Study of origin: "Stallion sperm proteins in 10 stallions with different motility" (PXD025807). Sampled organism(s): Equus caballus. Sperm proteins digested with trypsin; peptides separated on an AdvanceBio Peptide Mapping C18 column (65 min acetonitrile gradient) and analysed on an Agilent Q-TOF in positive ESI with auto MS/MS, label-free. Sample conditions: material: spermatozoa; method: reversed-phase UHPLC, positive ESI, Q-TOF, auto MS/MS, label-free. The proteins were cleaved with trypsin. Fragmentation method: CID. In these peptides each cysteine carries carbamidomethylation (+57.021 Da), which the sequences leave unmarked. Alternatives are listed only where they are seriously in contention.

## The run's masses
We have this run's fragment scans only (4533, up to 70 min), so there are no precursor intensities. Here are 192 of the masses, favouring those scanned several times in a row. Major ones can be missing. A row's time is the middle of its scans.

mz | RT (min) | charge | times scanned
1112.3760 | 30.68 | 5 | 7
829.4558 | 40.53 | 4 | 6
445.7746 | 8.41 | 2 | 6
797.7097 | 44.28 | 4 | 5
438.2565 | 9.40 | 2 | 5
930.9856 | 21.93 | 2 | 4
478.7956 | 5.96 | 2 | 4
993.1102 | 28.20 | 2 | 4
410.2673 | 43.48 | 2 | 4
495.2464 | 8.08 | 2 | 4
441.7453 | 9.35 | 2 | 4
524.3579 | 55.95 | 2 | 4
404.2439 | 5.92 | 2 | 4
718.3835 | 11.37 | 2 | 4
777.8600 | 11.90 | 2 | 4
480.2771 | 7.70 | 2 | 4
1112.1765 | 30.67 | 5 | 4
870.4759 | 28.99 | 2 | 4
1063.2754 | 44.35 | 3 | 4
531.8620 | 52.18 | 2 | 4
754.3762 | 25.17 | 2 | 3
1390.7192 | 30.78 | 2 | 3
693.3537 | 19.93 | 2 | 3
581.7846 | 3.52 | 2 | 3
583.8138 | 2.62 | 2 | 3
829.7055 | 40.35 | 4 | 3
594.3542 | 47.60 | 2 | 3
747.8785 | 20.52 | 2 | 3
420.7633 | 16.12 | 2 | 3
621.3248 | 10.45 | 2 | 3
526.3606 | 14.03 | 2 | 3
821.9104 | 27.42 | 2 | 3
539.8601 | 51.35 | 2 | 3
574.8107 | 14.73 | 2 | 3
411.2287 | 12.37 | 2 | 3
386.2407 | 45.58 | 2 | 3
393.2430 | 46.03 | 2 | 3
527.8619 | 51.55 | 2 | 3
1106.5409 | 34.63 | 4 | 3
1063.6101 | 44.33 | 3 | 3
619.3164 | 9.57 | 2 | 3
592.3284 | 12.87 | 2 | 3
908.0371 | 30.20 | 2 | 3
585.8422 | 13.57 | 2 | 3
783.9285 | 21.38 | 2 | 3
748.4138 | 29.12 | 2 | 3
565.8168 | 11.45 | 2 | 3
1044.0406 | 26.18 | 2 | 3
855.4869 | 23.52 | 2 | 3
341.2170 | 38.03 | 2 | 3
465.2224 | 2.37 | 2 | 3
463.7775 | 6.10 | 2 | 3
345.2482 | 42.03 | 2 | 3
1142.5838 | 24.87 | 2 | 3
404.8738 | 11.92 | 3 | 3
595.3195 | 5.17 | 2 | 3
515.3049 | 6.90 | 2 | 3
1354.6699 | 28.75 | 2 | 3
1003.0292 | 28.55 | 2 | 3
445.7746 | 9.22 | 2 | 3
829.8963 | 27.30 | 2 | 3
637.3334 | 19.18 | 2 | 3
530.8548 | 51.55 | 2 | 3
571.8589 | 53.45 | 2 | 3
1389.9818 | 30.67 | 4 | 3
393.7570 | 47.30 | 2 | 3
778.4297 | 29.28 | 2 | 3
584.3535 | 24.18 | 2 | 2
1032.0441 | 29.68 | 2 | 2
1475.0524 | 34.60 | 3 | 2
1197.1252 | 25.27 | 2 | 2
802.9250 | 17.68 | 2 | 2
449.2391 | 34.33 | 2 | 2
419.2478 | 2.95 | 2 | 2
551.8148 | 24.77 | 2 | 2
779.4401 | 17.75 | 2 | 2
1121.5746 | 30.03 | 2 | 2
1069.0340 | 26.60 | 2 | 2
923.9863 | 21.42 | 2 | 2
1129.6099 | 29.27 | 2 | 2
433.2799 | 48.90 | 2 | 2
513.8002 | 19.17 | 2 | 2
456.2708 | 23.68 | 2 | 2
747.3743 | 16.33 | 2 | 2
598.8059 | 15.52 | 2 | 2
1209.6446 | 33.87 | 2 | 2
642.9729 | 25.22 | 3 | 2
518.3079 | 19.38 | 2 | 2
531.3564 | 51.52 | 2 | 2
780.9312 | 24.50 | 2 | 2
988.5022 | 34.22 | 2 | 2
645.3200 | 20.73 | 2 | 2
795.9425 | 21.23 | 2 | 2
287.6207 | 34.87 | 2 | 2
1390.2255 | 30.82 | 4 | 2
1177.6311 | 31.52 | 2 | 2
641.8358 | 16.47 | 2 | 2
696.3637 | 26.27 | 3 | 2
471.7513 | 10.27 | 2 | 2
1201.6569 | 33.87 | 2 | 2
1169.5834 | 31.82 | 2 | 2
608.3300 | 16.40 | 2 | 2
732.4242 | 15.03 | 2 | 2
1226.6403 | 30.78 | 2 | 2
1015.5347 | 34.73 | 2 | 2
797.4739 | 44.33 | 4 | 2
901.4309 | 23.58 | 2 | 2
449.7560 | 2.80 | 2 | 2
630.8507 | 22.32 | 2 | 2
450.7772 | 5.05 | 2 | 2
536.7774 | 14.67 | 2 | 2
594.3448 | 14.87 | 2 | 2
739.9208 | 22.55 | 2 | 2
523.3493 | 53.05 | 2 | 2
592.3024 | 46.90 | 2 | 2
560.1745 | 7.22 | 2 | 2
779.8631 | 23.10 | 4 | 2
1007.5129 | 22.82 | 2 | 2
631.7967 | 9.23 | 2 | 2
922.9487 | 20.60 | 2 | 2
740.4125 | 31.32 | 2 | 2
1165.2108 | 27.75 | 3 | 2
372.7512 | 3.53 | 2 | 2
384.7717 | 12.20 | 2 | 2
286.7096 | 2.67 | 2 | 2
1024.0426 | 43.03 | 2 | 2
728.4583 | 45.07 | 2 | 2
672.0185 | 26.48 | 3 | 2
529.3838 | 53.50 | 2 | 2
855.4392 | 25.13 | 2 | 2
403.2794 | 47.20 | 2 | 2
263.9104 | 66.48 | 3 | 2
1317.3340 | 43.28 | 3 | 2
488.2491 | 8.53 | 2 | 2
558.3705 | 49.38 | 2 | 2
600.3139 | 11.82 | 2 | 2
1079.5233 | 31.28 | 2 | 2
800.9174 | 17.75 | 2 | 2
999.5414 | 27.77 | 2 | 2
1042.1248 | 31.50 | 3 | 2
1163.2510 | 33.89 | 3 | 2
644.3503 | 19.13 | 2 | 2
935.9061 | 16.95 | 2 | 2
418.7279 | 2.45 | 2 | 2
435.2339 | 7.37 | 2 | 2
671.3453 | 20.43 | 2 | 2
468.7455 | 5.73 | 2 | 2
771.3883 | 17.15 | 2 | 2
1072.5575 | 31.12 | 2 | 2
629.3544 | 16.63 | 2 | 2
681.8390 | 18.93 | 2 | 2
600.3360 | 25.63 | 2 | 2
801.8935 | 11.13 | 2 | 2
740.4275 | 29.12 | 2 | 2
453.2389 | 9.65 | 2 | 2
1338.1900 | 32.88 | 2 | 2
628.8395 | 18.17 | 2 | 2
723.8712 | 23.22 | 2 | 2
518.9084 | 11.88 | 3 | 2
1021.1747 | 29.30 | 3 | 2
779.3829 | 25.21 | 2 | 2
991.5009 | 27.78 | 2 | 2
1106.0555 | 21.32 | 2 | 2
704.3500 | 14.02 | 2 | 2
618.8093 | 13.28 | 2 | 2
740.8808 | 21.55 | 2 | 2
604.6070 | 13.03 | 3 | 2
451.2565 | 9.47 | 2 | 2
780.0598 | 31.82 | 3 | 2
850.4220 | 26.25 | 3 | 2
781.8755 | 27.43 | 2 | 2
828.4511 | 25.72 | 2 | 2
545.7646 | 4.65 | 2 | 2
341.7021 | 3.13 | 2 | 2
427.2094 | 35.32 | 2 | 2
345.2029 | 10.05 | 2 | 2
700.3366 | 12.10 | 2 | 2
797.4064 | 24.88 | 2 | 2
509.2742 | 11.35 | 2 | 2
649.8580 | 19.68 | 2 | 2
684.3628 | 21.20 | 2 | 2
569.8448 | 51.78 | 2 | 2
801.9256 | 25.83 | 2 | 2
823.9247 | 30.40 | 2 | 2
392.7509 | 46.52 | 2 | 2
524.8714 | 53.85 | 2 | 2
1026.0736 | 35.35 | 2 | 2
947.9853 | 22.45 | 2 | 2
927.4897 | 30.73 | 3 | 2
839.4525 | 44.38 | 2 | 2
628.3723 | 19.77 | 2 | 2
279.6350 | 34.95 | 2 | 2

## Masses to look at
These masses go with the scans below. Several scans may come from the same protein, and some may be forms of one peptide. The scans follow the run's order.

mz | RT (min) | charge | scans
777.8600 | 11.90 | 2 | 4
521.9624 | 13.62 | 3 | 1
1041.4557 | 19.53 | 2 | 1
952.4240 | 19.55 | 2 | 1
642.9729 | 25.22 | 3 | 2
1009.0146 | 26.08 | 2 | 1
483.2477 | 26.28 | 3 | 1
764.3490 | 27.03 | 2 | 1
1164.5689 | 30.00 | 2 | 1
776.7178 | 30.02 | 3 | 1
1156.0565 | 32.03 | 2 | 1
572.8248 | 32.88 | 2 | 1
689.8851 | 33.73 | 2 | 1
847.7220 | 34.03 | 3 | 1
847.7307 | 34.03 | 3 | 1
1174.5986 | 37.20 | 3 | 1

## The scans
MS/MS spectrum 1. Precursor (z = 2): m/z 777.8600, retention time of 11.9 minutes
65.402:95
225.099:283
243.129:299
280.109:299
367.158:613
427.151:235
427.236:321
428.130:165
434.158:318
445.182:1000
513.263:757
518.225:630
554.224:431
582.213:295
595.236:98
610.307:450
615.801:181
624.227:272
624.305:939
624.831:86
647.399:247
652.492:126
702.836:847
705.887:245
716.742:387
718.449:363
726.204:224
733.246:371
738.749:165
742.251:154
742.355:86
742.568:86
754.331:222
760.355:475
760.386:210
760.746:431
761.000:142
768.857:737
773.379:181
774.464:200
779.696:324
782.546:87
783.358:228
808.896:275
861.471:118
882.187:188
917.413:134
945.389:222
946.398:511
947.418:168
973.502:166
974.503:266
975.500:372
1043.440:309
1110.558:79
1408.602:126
Peak labels: a2 at 280.109; int(PPGD) at 367.158; b3-18 at 427.151; y5 at 513.263; a4 at 554.224; b4 at 582.213; y6 at 610.307; y11-17^2 at 615.801; y11^2 at 624.305; p-18^2 at 768.857; y7 at 773.379; b7 at 945.389; y9 at 973.502; y10 at 1110.558; b12 at 1408.602
Match: CFHHSIYPPPGDK
Confidence: 0.99
Could also be: none

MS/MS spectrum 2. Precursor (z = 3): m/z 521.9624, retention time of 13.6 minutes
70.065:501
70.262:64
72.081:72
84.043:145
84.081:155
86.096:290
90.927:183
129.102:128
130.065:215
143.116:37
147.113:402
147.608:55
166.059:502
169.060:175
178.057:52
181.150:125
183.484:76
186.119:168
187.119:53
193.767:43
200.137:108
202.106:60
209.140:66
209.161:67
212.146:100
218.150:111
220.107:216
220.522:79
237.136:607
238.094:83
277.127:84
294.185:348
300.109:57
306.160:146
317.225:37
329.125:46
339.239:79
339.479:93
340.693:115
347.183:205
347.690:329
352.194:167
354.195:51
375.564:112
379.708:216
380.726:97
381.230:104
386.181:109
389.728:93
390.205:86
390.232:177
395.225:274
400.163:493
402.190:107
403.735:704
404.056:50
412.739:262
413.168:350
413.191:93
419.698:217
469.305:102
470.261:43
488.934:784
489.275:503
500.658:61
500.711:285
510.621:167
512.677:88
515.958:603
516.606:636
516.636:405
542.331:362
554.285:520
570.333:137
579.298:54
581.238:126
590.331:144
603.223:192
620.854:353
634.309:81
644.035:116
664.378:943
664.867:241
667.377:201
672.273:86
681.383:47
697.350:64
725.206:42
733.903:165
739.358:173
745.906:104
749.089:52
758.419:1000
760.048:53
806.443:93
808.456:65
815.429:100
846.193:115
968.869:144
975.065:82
Peak labels: imm P at 70.065; imm V at 72.081; imm K-17 at 84.081; imm L/I at 86.096; y1-18 at 129.102; y1 at 147.113; a2 at 209.140; b2 at 237.136; b3-18 at 306.160; int(PAC) at 329.125; int(KPI) at 339.239; b7^2 at 347.183; y7^2 at 379.708; int(PACA) at 400.163; b8^2 at 403.735; y14^3 at 488.934; p-18^3 at 515.958; b6-17 at 579.298; y5 at 590.331; y12^2 at 620.854; y13^2 at 664.378; y7 at 758.419; b8 at 806.443
Match: VHSSGKPIPACAVLK
Confidence: 0.90
Could also be: none

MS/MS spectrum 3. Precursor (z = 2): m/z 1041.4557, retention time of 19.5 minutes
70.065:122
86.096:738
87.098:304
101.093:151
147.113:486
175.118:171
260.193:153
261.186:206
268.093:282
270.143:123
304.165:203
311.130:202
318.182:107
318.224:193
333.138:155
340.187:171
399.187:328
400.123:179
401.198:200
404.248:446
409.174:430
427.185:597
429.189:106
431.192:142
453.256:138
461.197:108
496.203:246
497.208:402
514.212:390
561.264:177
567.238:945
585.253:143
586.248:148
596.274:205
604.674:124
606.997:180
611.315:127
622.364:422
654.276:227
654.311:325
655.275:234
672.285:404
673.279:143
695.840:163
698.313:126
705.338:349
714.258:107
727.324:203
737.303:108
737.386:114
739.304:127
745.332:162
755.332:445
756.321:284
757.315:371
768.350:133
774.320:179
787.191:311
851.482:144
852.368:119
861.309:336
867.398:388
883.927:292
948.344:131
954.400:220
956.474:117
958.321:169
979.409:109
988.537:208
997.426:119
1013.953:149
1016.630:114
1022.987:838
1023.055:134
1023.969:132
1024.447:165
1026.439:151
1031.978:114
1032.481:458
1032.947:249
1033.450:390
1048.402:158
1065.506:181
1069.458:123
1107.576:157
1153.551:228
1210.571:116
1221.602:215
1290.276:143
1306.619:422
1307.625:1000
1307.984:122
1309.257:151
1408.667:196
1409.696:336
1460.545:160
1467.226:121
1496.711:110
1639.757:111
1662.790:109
Peak labels: imm L/I at 86.096; y1 at 147.113; y2 at 260.193; y4 at 404.248; y11^2 at 611.315; y6 at 622.364; b6-18 at 714.258; y7 at 737.386; b7 at 861.309; b8-17 at 958.321; p-17^2 at 1032.947; p-17^2 isotope at 1033.450; y10 at 1107.576; y11 at 1221.602; b12 at 1460.545
Match: GEEQCQENQELDFASGLK
Confidence: 0.90
Could also be: none

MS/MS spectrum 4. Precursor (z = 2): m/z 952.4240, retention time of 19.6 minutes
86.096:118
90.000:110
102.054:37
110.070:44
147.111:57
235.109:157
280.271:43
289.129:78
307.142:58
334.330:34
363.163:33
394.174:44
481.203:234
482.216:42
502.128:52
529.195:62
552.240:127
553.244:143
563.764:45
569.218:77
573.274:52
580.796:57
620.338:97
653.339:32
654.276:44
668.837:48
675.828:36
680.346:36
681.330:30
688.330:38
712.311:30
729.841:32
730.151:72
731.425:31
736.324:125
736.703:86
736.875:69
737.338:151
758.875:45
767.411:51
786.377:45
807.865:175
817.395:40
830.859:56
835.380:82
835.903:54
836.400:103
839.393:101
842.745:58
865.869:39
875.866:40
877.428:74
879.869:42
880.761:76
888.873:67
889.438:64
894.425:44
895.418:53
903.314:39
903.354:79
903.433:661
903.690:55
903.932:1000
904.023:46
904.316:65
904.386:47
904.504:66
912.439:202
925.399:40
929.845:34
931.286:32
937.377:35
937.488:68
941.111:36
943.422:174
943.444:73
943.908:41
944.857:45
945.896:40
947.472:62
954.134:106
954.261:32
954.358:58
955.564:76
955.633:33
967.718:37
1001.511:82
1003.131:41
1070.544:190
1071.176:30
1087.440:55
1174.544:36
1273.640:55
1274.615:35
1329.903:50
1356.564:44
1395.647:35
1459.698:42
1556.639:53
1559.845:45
Peak labels: imm L/I at 86.096; imm H at 110.070; y1 at 147.111; b2 at 235.109; y2-18 at 289.129; y2 at 307.142; y3 at 394.174; y4 at 481.203; y5 at 552.240; y11-98^2 at 563.764; b6 at 680.346; b13^2 at 712.311; y14-98^2 at 729.841; y7 at 736.324; y15-98^2 at 786.377; b7 at 817.395; y15^2 at 835.380; y8 at 903.314; p-98^2 at 903.433; p-98^2 isotope at 903.932; p-18^2 at 943.422; p-17^2 at 943.908; b9 at 1001.511; b10-98 at 1070.544; y10 at 1087.440; y14 at 1556.639
Match: YALGFQHALS(ph)PSASSCK
Confidence: 0.99
Could also be: none

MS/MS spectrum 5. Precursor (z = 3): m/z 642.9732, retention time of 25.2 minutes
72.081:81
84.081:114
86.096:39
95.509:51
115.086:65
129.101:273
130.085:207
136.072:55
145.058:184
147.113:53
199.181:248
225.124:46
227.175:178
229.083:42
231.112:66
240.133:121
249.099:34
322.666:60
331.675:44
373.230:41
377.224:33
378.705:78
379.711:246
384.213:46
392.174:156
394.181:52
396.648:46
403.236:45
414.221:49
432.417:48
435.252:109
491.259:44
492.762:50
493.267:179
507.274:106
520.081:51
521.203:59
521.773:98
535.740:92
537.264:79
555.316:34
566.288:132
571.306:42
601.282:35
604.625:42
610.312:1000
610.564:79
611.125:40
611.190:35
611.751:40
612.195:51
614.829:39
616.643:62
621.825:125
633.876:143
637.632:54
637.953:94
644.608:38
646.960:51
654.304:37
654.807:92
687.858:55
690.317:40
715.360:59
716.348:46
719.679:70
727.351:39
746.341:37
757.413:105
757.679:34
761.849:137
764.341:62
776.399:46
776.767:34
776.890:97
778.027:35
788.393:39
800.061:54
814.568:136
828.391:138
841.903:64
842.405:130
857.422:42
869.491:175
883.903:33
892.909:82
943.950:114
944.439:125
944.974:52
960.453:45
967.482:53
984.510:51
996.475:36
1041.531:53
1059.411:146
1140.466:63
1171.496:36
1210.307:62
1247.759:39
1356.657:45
Peak labels: imm V at 72.081; imm K-17 at 84.081; imm L/I at 86.096; a2 at 115.086; y1-18 at 129.101; y1-17 at 130.085; imm Y at 136.072; y1 at 147.113; y3 at 377.224; y6^2 at 378.705; y7^2 at 435.252; y8^2 at 492.762; b10-17^2 at 521.203; b11-98^2 at 537.264; p-98^3 at 610.312; y11^2 at 654.304; y13-98^2 at 715.360; y13^2 at 764.341; b15-98^2 at 776.399; b8-98 at 788.393; y14^2 at 828.391; b16-98^2 at 841.903; y7 at 869.491; y15-18^2 at 883.903; y15^2 at 892.909; b10-98 at 960.453; y8-17 at 967.482; y8 at 984.510; y9 at 1041.531; b11 at 1171.496
Match: AAEKGYS(ph)VGDLLHEVMK
Confidence: 0.98
Could also be: none

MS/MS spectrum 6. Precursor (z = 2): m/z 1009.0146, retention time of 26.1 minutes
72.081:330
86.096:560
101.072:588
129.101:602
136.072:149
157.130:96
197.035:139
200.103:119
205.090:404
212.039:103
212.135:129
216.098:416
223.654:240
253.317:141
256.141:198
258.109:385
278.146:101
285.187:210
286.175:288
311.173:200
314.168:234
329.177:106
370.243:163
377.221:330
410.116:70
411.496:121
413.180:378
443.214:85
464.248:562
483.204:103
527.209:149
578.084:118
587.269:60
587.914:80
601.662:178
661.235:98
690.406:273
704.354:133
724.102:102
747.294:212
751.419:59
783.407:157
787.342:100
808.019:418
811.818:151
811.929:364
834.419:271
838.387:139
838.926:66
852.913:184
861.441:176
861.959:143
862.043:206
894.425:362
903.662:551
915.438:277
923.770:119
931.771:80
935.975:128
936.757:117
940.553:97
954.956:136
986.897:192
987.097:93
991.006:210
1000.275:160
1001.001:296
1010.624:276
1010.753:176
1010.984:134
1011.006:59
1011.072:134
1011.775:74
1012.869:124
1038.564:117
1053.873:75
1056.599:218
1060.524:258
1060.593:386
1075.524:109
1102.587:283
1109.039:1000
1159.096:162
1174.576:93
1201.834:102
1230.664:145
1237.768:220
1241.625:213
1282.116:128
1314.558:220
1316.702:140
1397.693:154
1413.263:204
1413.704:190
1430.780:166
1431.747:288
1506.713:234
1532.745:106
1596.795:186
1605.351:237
Peak labels: imm V at 72.081; imm L/I at 86.096; imm Q at 101.072; y1-18 at 129.101; b3-18 at 311.173; b3 at 329.177; y3 at 377.221; y4 at 464.248; b5 at 587.269; b7 at 787.342; b15-18^2 at 861.441; b8 at 915.438; b16^2 at 935.975; y9 at 1102.587; y12 at 1430.780
Match: ISQEEAEKPWELLSVMK
Confidence: 0.90
Could also be: none

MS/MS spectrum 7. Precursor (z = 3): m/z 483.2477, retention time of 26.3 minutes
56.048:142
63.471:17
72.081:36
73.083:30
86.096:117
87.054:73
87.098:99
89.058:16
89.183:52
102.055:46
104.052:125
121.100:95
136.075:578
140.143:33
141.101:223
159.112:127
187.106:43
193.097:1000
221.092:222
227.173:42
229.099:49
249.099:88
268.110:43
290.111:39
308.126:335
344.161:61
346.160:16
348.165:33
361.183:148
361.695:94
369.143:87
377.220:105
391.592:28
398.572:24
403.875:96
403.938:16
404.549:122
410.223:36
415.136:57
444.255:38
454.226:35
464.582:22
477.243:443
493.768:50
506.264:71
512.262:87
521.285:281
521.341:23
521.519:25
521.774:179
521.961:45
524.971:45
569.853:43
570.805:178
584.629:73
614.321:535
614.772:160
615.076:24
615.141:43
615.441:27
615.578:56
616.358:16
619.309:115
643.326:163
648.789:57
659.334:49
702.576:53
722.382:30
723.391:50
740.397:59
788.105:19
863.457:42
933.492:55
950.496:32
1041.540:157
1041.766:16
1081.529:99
Peak labels: imm V at 72.081; imm L/I at 86.096; imm E at 102.055; imm M at 104.052; imm Y at 136.075; int(SV-28) at 159.112; int(SV) at 187.106; a2 at 193.097; b2 at 221.092; int(LL) at 227.173; b3-18 at 290.111; b3 at 308.126; y3 at 377.220; p-18^3 at 477.243; y4 at 506.264; y9-18^2 at 512.262; y10^2 at 570.805; y11^2 at 614.321; y5 at 643.326; y9 at 1041.540
Match: GYSVGDLLHEVMK
Confidence: 0.98
Could also be: none

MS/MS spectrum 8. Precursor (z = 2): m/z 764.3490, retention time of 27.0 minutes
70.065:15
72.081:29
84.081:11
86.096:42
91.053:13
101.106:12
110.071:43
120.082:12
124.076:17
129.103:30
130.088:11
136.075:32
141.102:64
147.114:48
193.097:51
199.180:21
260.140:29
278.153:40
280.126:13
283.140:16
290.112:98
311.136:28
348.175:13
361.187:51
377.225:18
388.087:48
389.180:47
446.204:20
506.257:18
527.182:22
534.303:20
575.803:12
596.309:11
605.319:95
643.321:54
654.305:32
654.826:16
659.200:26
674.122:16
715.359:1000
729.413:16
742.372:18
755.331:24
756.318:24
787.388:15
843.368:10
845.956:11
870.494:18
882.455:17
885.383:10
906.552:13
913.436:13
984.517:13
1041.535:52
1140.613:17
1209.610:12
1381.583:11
Compared with scan 7, the neutral mass is about 79.96 Da heavier. The peaks in common include that scan's y3, y4, y5 and y9. Shifted by that mass, divided by the ion's charge: scan 7's b3 to 388.087, y11^2 to 654.305.
Peak labels: imm V at 72.081; imm K-17 at 84.081; imm L/I at 86.096; imm K at 101.106; imm H at 110.071; y1-18 at 129.103; y1-17 at 130.088; imm Y at 136.075; y1 at 147.114; a2 at 193.097; y2-18 at 260.140; y2 at 278.153; b3-98 at 290.112; y3 at 377.225; b3 at 388.087; b4-98 at 389.180; b5-98 at 446.204; y4 at 506.257; y11-98^2 at 605.319; y5 at 643.321; y11^2 at 654.305; b6 at 659.200; p-98^2 at 715.359; p-18^2 at 755.331; b8-98 at 787.388; b8 at 885.383; y8 at 984.517; y9 at 1041.535; y10 at 1140.613; y11-98 at 1209.610; b12 at 1381.583
Match: GYS(ph)VGDLLHEVMK
Confidence: 0.99
Could also be: none

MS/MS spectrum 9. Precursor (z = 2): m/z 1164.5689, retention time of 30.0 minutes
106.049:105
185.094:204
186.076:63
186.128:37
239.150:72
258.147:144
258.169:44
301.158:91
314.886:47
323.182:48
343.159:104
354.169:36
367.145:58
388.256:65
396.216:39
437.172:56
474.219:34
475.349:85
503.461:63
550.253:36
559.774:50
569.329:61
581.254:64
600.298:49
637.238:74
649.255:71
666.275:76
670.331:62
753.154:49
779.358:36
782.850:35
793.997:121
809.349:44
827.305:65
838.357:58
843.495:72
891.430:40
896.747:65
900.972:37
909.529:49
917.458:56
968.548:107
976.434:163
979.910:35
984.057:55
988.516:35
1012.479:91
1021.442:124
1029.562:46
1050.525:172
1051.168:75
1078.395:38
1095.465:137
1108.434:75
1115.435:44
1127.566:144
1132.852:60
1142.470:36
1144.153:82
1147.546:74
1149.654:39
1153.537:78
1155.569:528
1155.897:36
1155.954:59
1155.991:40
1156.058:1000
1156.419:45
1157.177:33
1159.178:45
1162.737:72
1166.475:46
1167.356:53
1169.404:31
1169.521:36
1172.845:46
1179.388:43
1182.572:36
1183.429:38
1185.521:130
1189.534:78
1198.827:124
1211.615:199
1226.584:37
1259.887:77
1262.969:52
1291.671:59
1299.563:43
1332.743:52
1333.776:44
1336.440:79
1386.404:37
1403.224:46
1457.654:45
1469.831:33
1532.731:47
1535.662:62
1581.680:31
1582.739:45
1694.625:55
Peak labels: int(LND) at 343.159; y3 at 388.256; int(PSDH) at 437.172; int(PSDHI) at 550.253; y5-17 at 600.298; b6-17 at 649.255; b6 at 666.275; b7 at 779.358; y8 at 1029.562; p-18^2 at 1155.569; p-17^2 at 1156.058; b10 at 1185.521; b11 at 1299.563; y12-17 at 1532.731; b13-17 at 1581.680
Match: QTPSDHICVFNWLLNDLQK
Confidence: 0.90
Could also be: none

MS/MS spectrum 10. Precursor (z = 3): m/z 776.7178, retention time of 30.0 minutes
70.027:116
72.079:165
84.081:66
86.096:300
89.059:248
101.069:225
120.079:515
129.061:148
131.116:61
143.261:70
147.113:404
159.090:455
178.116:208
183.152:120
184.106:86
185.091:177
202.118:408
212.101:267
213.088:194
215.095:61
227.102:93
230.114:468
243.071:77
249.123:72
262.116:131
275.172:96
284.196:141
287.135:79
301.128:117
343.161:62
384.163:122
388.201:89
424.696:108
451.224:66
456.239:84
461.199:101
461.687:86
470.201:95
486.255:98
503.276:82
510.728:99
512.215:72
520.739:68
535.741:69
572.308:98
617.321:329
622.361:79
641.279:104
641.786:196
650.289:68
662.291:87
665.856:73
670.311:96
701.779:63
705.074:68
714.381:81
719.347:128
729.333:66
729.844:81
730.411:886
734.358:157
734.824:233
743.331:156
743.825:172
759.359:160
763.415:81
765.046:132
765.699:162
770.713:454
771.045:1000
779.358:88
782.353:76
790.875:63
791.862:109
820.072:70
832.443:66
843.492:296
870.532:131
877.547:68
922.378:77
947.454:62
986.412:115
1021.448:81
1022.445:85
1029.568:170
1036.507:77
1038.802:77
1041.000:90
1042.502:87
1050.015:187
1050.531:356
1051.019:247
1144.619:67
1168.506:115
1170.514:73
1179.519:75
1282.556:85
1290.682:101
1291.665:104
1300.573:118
Peak labels: imm V at 72.079; imm K-17 at 84.081; imm L/I at 86.096; a1 at 101.069; imm F at 120.079; y1 at 147.113; imm W at 159.090; int(PS) at 185.091; a2 at 202.118; b2-18 at 212.101; b2-17 at 213.088; b2 at 230.114; int(FN) at 262.116; y2 at 275.172; int(NW) at 301.128; int(LND) at 343.161; b8-18^2 at 461.199; b8-17^2 at 461.687; b8^2 at 470.201; y4-17 at 486.255; y4 at 503.276; b9-18^2 at 510.728; y9^2 at 572.308; y5 at 617.321; b11-18^2 at 641.279; b11-17^2 at 641.786; b11^2 at 650.289; y6 at 730.411; b12-17^2 at 734.824; b12^2 at 743.331; p-18^3 at 770.713; p-17^3 at 771.045; b7 at 779.358; b13-18^2 at 790.875; y7 at 843.492; b8-17 at 922.378; b9-17 at 1021.448; b9-17 isotope at 1022.445; y8 at 1029.568; y17-18^2 at 1041.000; y17^2 at 1050.015; b10-17 at 1168.506; b11-17 at 1282.556; y10 at 1290.682
Match: QTPSDHICVFNWLLNDLQK
Confidence: 0.99
Could also be: none

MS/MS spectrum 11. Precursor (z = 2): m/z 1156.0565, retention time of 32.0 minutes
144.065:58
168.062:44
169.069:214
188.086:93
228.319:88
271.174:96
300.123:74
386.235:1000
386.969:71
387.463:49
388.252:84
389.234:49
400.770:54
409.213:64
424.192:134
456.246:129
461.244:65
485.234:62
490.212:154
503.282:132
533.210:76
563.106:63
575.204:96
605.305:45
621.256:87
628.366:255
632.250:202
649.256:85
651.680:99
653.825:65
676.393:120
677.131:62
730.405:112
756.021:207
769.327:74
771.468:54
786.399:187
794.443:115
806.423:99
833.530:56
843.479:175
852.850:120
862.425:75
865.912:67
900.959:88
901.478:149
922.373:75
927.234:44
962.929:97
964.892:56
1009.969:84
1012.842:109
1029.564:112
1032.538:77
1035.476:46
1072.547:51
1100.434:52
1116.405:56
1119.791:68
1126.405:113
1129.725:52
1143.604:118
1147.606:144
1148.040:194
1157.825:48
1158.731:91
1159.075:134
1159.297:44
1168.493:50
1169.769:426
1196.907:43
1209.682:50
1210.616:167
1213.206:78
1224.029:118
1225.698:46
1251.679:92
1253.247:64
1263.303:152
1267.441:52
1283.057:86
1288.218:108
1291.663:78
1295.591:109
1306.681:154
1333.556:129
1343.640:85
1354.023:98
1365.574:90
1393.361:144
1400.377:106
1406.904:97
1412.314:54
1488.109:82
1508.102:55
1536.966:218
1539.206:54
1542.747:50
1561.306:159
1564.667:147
Against scan 9, the neutral mass is about 17.02 Da lighter. Shared peaks include that scan's y3 and y8. Moved by the same mass: scan 9's b6 to 649.256, b10 to 1168.493.
Peak labels: y3 at 388.252; y4 at 503.282; a6 at 621.256; b6 at 649.256; y6 at 730.405; y7 at 843.479; b8 at 922.373; b17-18^2 at 1009.969; y8 at 1029.564; y9 at 1143.604; b10 at 1168.493; b13-17 at 1564.667
Match: (pyro)-QTPSDHICVFNWLLNDLQK
Confidence: 0.90
Could also be: none

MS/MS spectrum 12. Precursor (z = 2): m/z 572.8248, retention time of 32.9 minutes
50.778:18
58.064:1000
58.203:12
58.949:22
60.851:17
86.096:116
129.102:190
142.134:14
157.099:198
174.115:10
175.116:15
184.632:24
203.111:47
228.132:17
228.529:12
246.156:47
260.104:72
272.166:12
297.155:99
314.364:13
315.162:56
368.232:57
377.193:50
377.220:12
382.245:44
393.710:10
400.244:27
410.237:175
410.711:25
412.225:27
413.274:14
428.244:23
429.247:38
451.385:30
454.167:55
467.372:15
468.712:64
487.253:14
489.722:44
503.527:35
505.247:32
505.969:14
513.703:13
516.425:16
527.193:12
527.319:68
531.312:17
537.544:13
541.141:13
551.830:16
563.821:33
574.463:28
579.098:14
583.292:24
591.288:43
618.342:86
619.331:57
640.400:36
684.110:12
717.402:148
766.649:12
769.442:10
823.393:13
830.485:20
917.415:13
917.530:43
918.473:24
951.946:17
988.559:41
Peak labels: imm L/I at 86.096; a1 at 129.102; b1 at 157.099; y1 at 175.116; b2 at 228.132; y2 at 246.156; int(QM) at 260.104; b3-18 at 297.155; b3 at 315.162; y3 at 377.193; b4-18 at 410.237; int(SLVI) at 413.274; b4 at 428.244; y4 at 505.247; b5 at 527.319; p-18^2 at 563.821; y5 at 618.342; b6 at 640.400; y6 at 717.402; y7 at 830.485; y8 at 917.530; y9 at 988.559
Match: (carb)-LASLVIQMAR
Confidence: 0.90
Could also be: none

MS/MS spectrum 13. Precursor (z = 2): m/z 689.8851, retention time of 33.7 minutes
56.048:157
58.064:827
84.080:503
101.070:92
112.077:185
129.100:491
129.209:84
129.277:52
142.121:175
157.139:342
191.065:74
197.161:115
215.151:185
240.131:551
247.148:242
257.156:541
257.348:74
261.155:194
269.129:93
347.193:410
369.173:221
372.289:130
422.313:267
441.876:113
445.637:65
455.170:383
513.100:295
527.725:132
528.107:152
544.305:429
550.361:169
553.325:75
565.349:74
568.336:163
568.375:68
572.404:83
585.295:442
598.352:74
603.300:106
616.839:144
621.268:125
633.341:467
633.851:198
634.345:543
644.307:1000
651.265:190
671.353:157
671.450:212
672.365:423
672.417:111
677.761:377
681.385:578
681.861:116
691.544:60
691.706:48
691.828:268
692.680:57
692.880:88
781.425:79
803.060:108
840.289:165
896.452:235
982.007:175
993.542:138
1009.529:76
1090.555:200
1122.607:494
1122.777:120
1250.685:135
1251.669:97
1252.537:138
Peak labels: -
Match: unidentified

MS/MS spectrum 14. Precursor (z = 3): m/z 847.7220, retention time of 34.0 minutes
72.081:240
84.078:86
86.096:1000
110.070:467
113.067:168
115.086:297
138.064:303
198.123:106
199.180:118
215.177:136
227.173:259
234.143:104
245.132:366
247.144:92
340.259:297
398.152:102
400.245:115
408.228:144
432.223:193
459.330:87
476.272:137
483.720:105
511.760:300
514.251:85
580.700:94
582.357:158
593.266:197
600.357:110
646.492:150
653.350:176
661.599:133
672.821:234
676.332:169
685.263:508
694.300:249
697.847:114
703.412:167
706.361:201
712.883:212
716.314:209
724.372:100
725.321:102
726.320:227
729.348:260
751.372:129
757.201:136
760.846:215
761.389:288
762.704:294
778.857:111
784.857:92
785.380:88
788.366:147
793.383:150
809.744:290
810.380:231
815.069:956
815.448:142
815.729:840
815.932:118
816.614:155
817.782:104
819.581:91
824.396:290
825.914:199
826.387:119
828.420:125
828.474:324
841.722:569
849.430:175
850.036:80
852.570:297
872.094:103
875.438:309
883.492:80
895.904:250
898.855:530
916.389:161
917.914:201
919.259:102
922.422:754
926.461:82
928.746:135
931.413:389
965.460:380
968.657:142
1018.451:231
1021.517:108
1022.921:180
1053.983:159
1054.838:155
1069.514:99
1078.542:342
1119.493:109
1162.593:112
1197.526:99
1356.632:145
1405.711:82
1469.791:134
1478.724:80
Peak labels: imm V at 72.081; imm L/I at 86.096; imm H at 110.070; b6-98 at 582.357; y5 at 593.266; y12^2 at 672.821; b13-98^2 at 676.332; b13-18^2 at 716.314; b13^2 at 725.321; b7 at 751.372; b14^2 at 760.846; b15-98^2 at 761.389; y14-18^2 at 778.857; y7 at 793.383; b15^2 at 810.380; p-98^3 at 815.069; b16-98^2 at 825.914; p-18^3 at 841.722; b17-98^2 at 875.438; y16^2 at 895.904; y8 at 922.422; y17^2 at 931.413; y9 at 1021.517; b20^2 at 1053.983; b21-98^2 at 1069.514
Match: S(ph)ALSKIASEMVHDAVEVTSAEMR
Confidence: 0.55
Could also be: SALS(ph)KIASEMVHDAVEVTSAEMR - 0.40
The site of the modification is ambiguous.

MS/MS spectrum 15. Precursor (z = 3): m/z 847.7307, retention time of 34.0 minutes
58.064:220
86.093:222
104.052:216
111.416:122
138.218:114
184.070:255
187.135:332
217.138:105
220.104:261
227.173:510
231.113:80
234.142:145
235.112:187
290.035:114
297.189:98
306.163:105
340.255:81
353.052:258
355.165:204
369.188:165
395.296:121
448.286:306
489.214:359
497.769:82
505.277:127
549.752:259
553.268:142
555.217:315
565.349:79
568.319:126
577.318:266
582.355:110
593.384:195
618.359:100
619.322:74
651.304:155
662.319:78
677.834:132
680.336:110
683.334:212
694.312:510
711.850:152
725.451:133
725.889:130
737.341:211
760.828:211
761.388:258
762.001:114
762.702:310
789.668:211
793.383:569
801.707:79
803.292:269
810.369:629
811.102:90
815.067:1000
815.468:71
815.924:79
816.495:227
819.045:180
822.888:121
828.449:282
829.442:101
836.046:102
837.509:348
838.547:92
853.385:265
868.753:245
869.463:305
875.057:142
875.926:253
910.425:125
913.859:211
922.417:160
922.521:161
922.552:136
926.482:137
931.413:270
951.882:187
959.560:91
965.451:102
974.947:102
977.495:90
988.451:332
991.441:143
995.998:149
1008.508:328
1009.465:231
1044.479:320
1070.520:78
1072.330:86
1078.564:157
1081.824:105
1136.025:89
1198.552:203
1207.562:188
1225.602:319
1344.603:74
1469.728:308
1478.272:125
Peak labels: imm L/I at 86.093; imm M at 104.052; y2 at 306.163; y4-17 at 489.214; b10^2 at 549.752; b6-98 at 582.355; b6-18 at 662.319; b6 at 680.336; y6 at 694.312; b14-98^2 at 711.850; b14^2 at 760.828; b15-98^2 at 761.388; y7 at 793.383; b15^2 at 810.369; p-98^3 at 815.067; b9-98 at 869.463; y8 at 922.417; y17^2 at 931.413; b18^2 at 974.947; b19-18^2 at 1009.465; y11 at 1207.562; y12 at 1344.603
Match: SALS(ph)KIASEMVHDAVEVTSAEMR
Confidence: 0.50
Could also be: S(ph)ALSKIASEMVHDAVEVTSAEMR - 0.45
The site of the modification is ambiguous.

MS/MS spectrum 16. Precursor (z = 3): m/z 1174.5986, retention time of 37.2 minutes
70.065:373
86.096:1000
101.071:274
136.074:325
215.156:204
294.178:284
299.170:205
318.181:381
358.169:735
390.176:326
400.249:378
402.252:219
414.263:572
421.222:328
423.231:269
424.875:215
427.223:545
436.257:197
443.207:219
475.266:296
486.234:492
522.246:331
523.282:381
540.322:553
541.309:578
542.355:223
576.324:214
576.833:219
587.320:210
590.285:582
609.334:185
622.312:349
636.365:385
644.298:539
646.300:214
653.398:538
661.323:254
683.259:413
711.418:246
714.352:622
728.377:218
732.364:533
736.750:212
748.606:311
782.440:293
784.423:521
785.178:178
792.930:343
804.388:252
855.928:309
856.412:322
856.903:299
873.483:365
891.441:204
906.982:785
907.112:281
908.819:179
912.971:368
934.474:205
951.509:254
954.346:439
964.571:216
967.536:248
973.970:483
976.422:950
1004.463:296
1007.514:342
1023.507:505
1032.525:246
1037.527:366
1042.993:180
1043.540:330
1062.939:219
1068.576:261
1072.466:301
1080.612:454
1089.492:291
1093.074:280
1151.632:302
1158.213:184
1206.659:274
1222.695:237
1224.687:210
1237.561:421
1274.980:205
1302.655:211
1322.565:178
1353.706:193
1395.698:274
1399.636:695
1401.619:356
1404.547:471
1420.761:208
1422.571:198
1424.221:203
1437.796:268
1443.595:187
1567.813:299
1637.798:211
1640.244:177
Peak labels: imm P at 70.065; imm L/I at 86.096; a1 at 101.071; imm Y at 136.074; int(QAV) at 299.170; int(FLG) at 318.181; int(AASQ) at 358.169; int(QFN) at 390.176; b4-18 at 423.231; b5-17 at 523.282; b5 at 540.322; int(LQWI) at 541.309; b6-17 at 636.365; b6 at 653.398; y7 at 804.388; y15^2 at 855.928; b8 at 967.536; y9 at 976.422; y18^2 at 1042.993; y10-17 at 1072.466; b9 at 1080.612; y10 at 1089.492; b11 at 1222.695; y12 at 1399.636; b13-17 at 1420.761; b13 at 1437.796; b14-17 at 1567.813
Match: QLQAVLQWIAASQFNIPTLYFLGDDDGQLEK
Confidence: 0.90
Could also be: none

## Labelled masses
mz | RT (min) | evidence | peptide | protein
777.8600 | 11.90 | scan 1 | CFHHSIYPPPGDK | AKAP4
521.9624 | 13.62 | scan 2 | VHSSGKPIPACAVLK | AKAP4
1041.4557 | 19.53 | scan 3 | GEEQCQENQELDFASGLK | AKAP4
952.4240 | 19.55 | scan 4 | YALGFQHALS(ph)PSASSCK | AKAP4
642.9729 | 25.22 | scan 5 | AAEKGYS(ph)VGDLLHEVMK | AKAP4
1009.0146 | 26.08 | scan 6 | ISQEEAEKPWELLSVMK | Family with sequence similarity 205 member A (A0A5F5PG83)
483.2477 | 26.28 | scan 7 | GYSVGDLLHEVMK | AKAP4
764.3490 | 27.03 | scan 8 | GYS(ph)VGDLLHEVMK | AKAP4
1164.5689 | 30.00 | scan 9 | QTPSDHICVFNWLLNDLQK | AKAP4
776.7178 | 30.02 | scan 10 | QTPSDHICVFNWLLNDLQK | AKAP4
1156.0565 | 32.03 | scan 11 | (pyro)-QTPSDHICVFNWLLNDLQK | AKAP4
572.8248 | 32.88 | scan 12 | (carb)-LASLVIQMAR | AKAP4
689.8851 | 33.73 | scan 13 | unlabelled | -
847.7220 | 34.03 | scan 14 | S(ph)ALSKIASEMVHDAVEVTSAEMR (site uncertain) | AKAP4
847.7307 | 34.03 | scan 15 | SALS(ph)KIASEMVHDAVEVTSAEMR (site uncertain) | AKAP4
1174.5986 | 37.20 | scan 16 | QLQAVLQWIAASQFNIPTLYFLGDDDGQLEK | AKAP4

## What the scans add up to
- Scans 1, 2, 3, 4, 5, 7, 8, 9, 10, 11, 12, 14, 15 and 16: 10 peptides of A-kinase anchoring protein 4 (AKAP4, F6Y5Z4). These scans cover residues 94-129, 216-225, 238-250, 257-279, 346-360, 665-682, 767-797 and 805-821 of its 848 residues.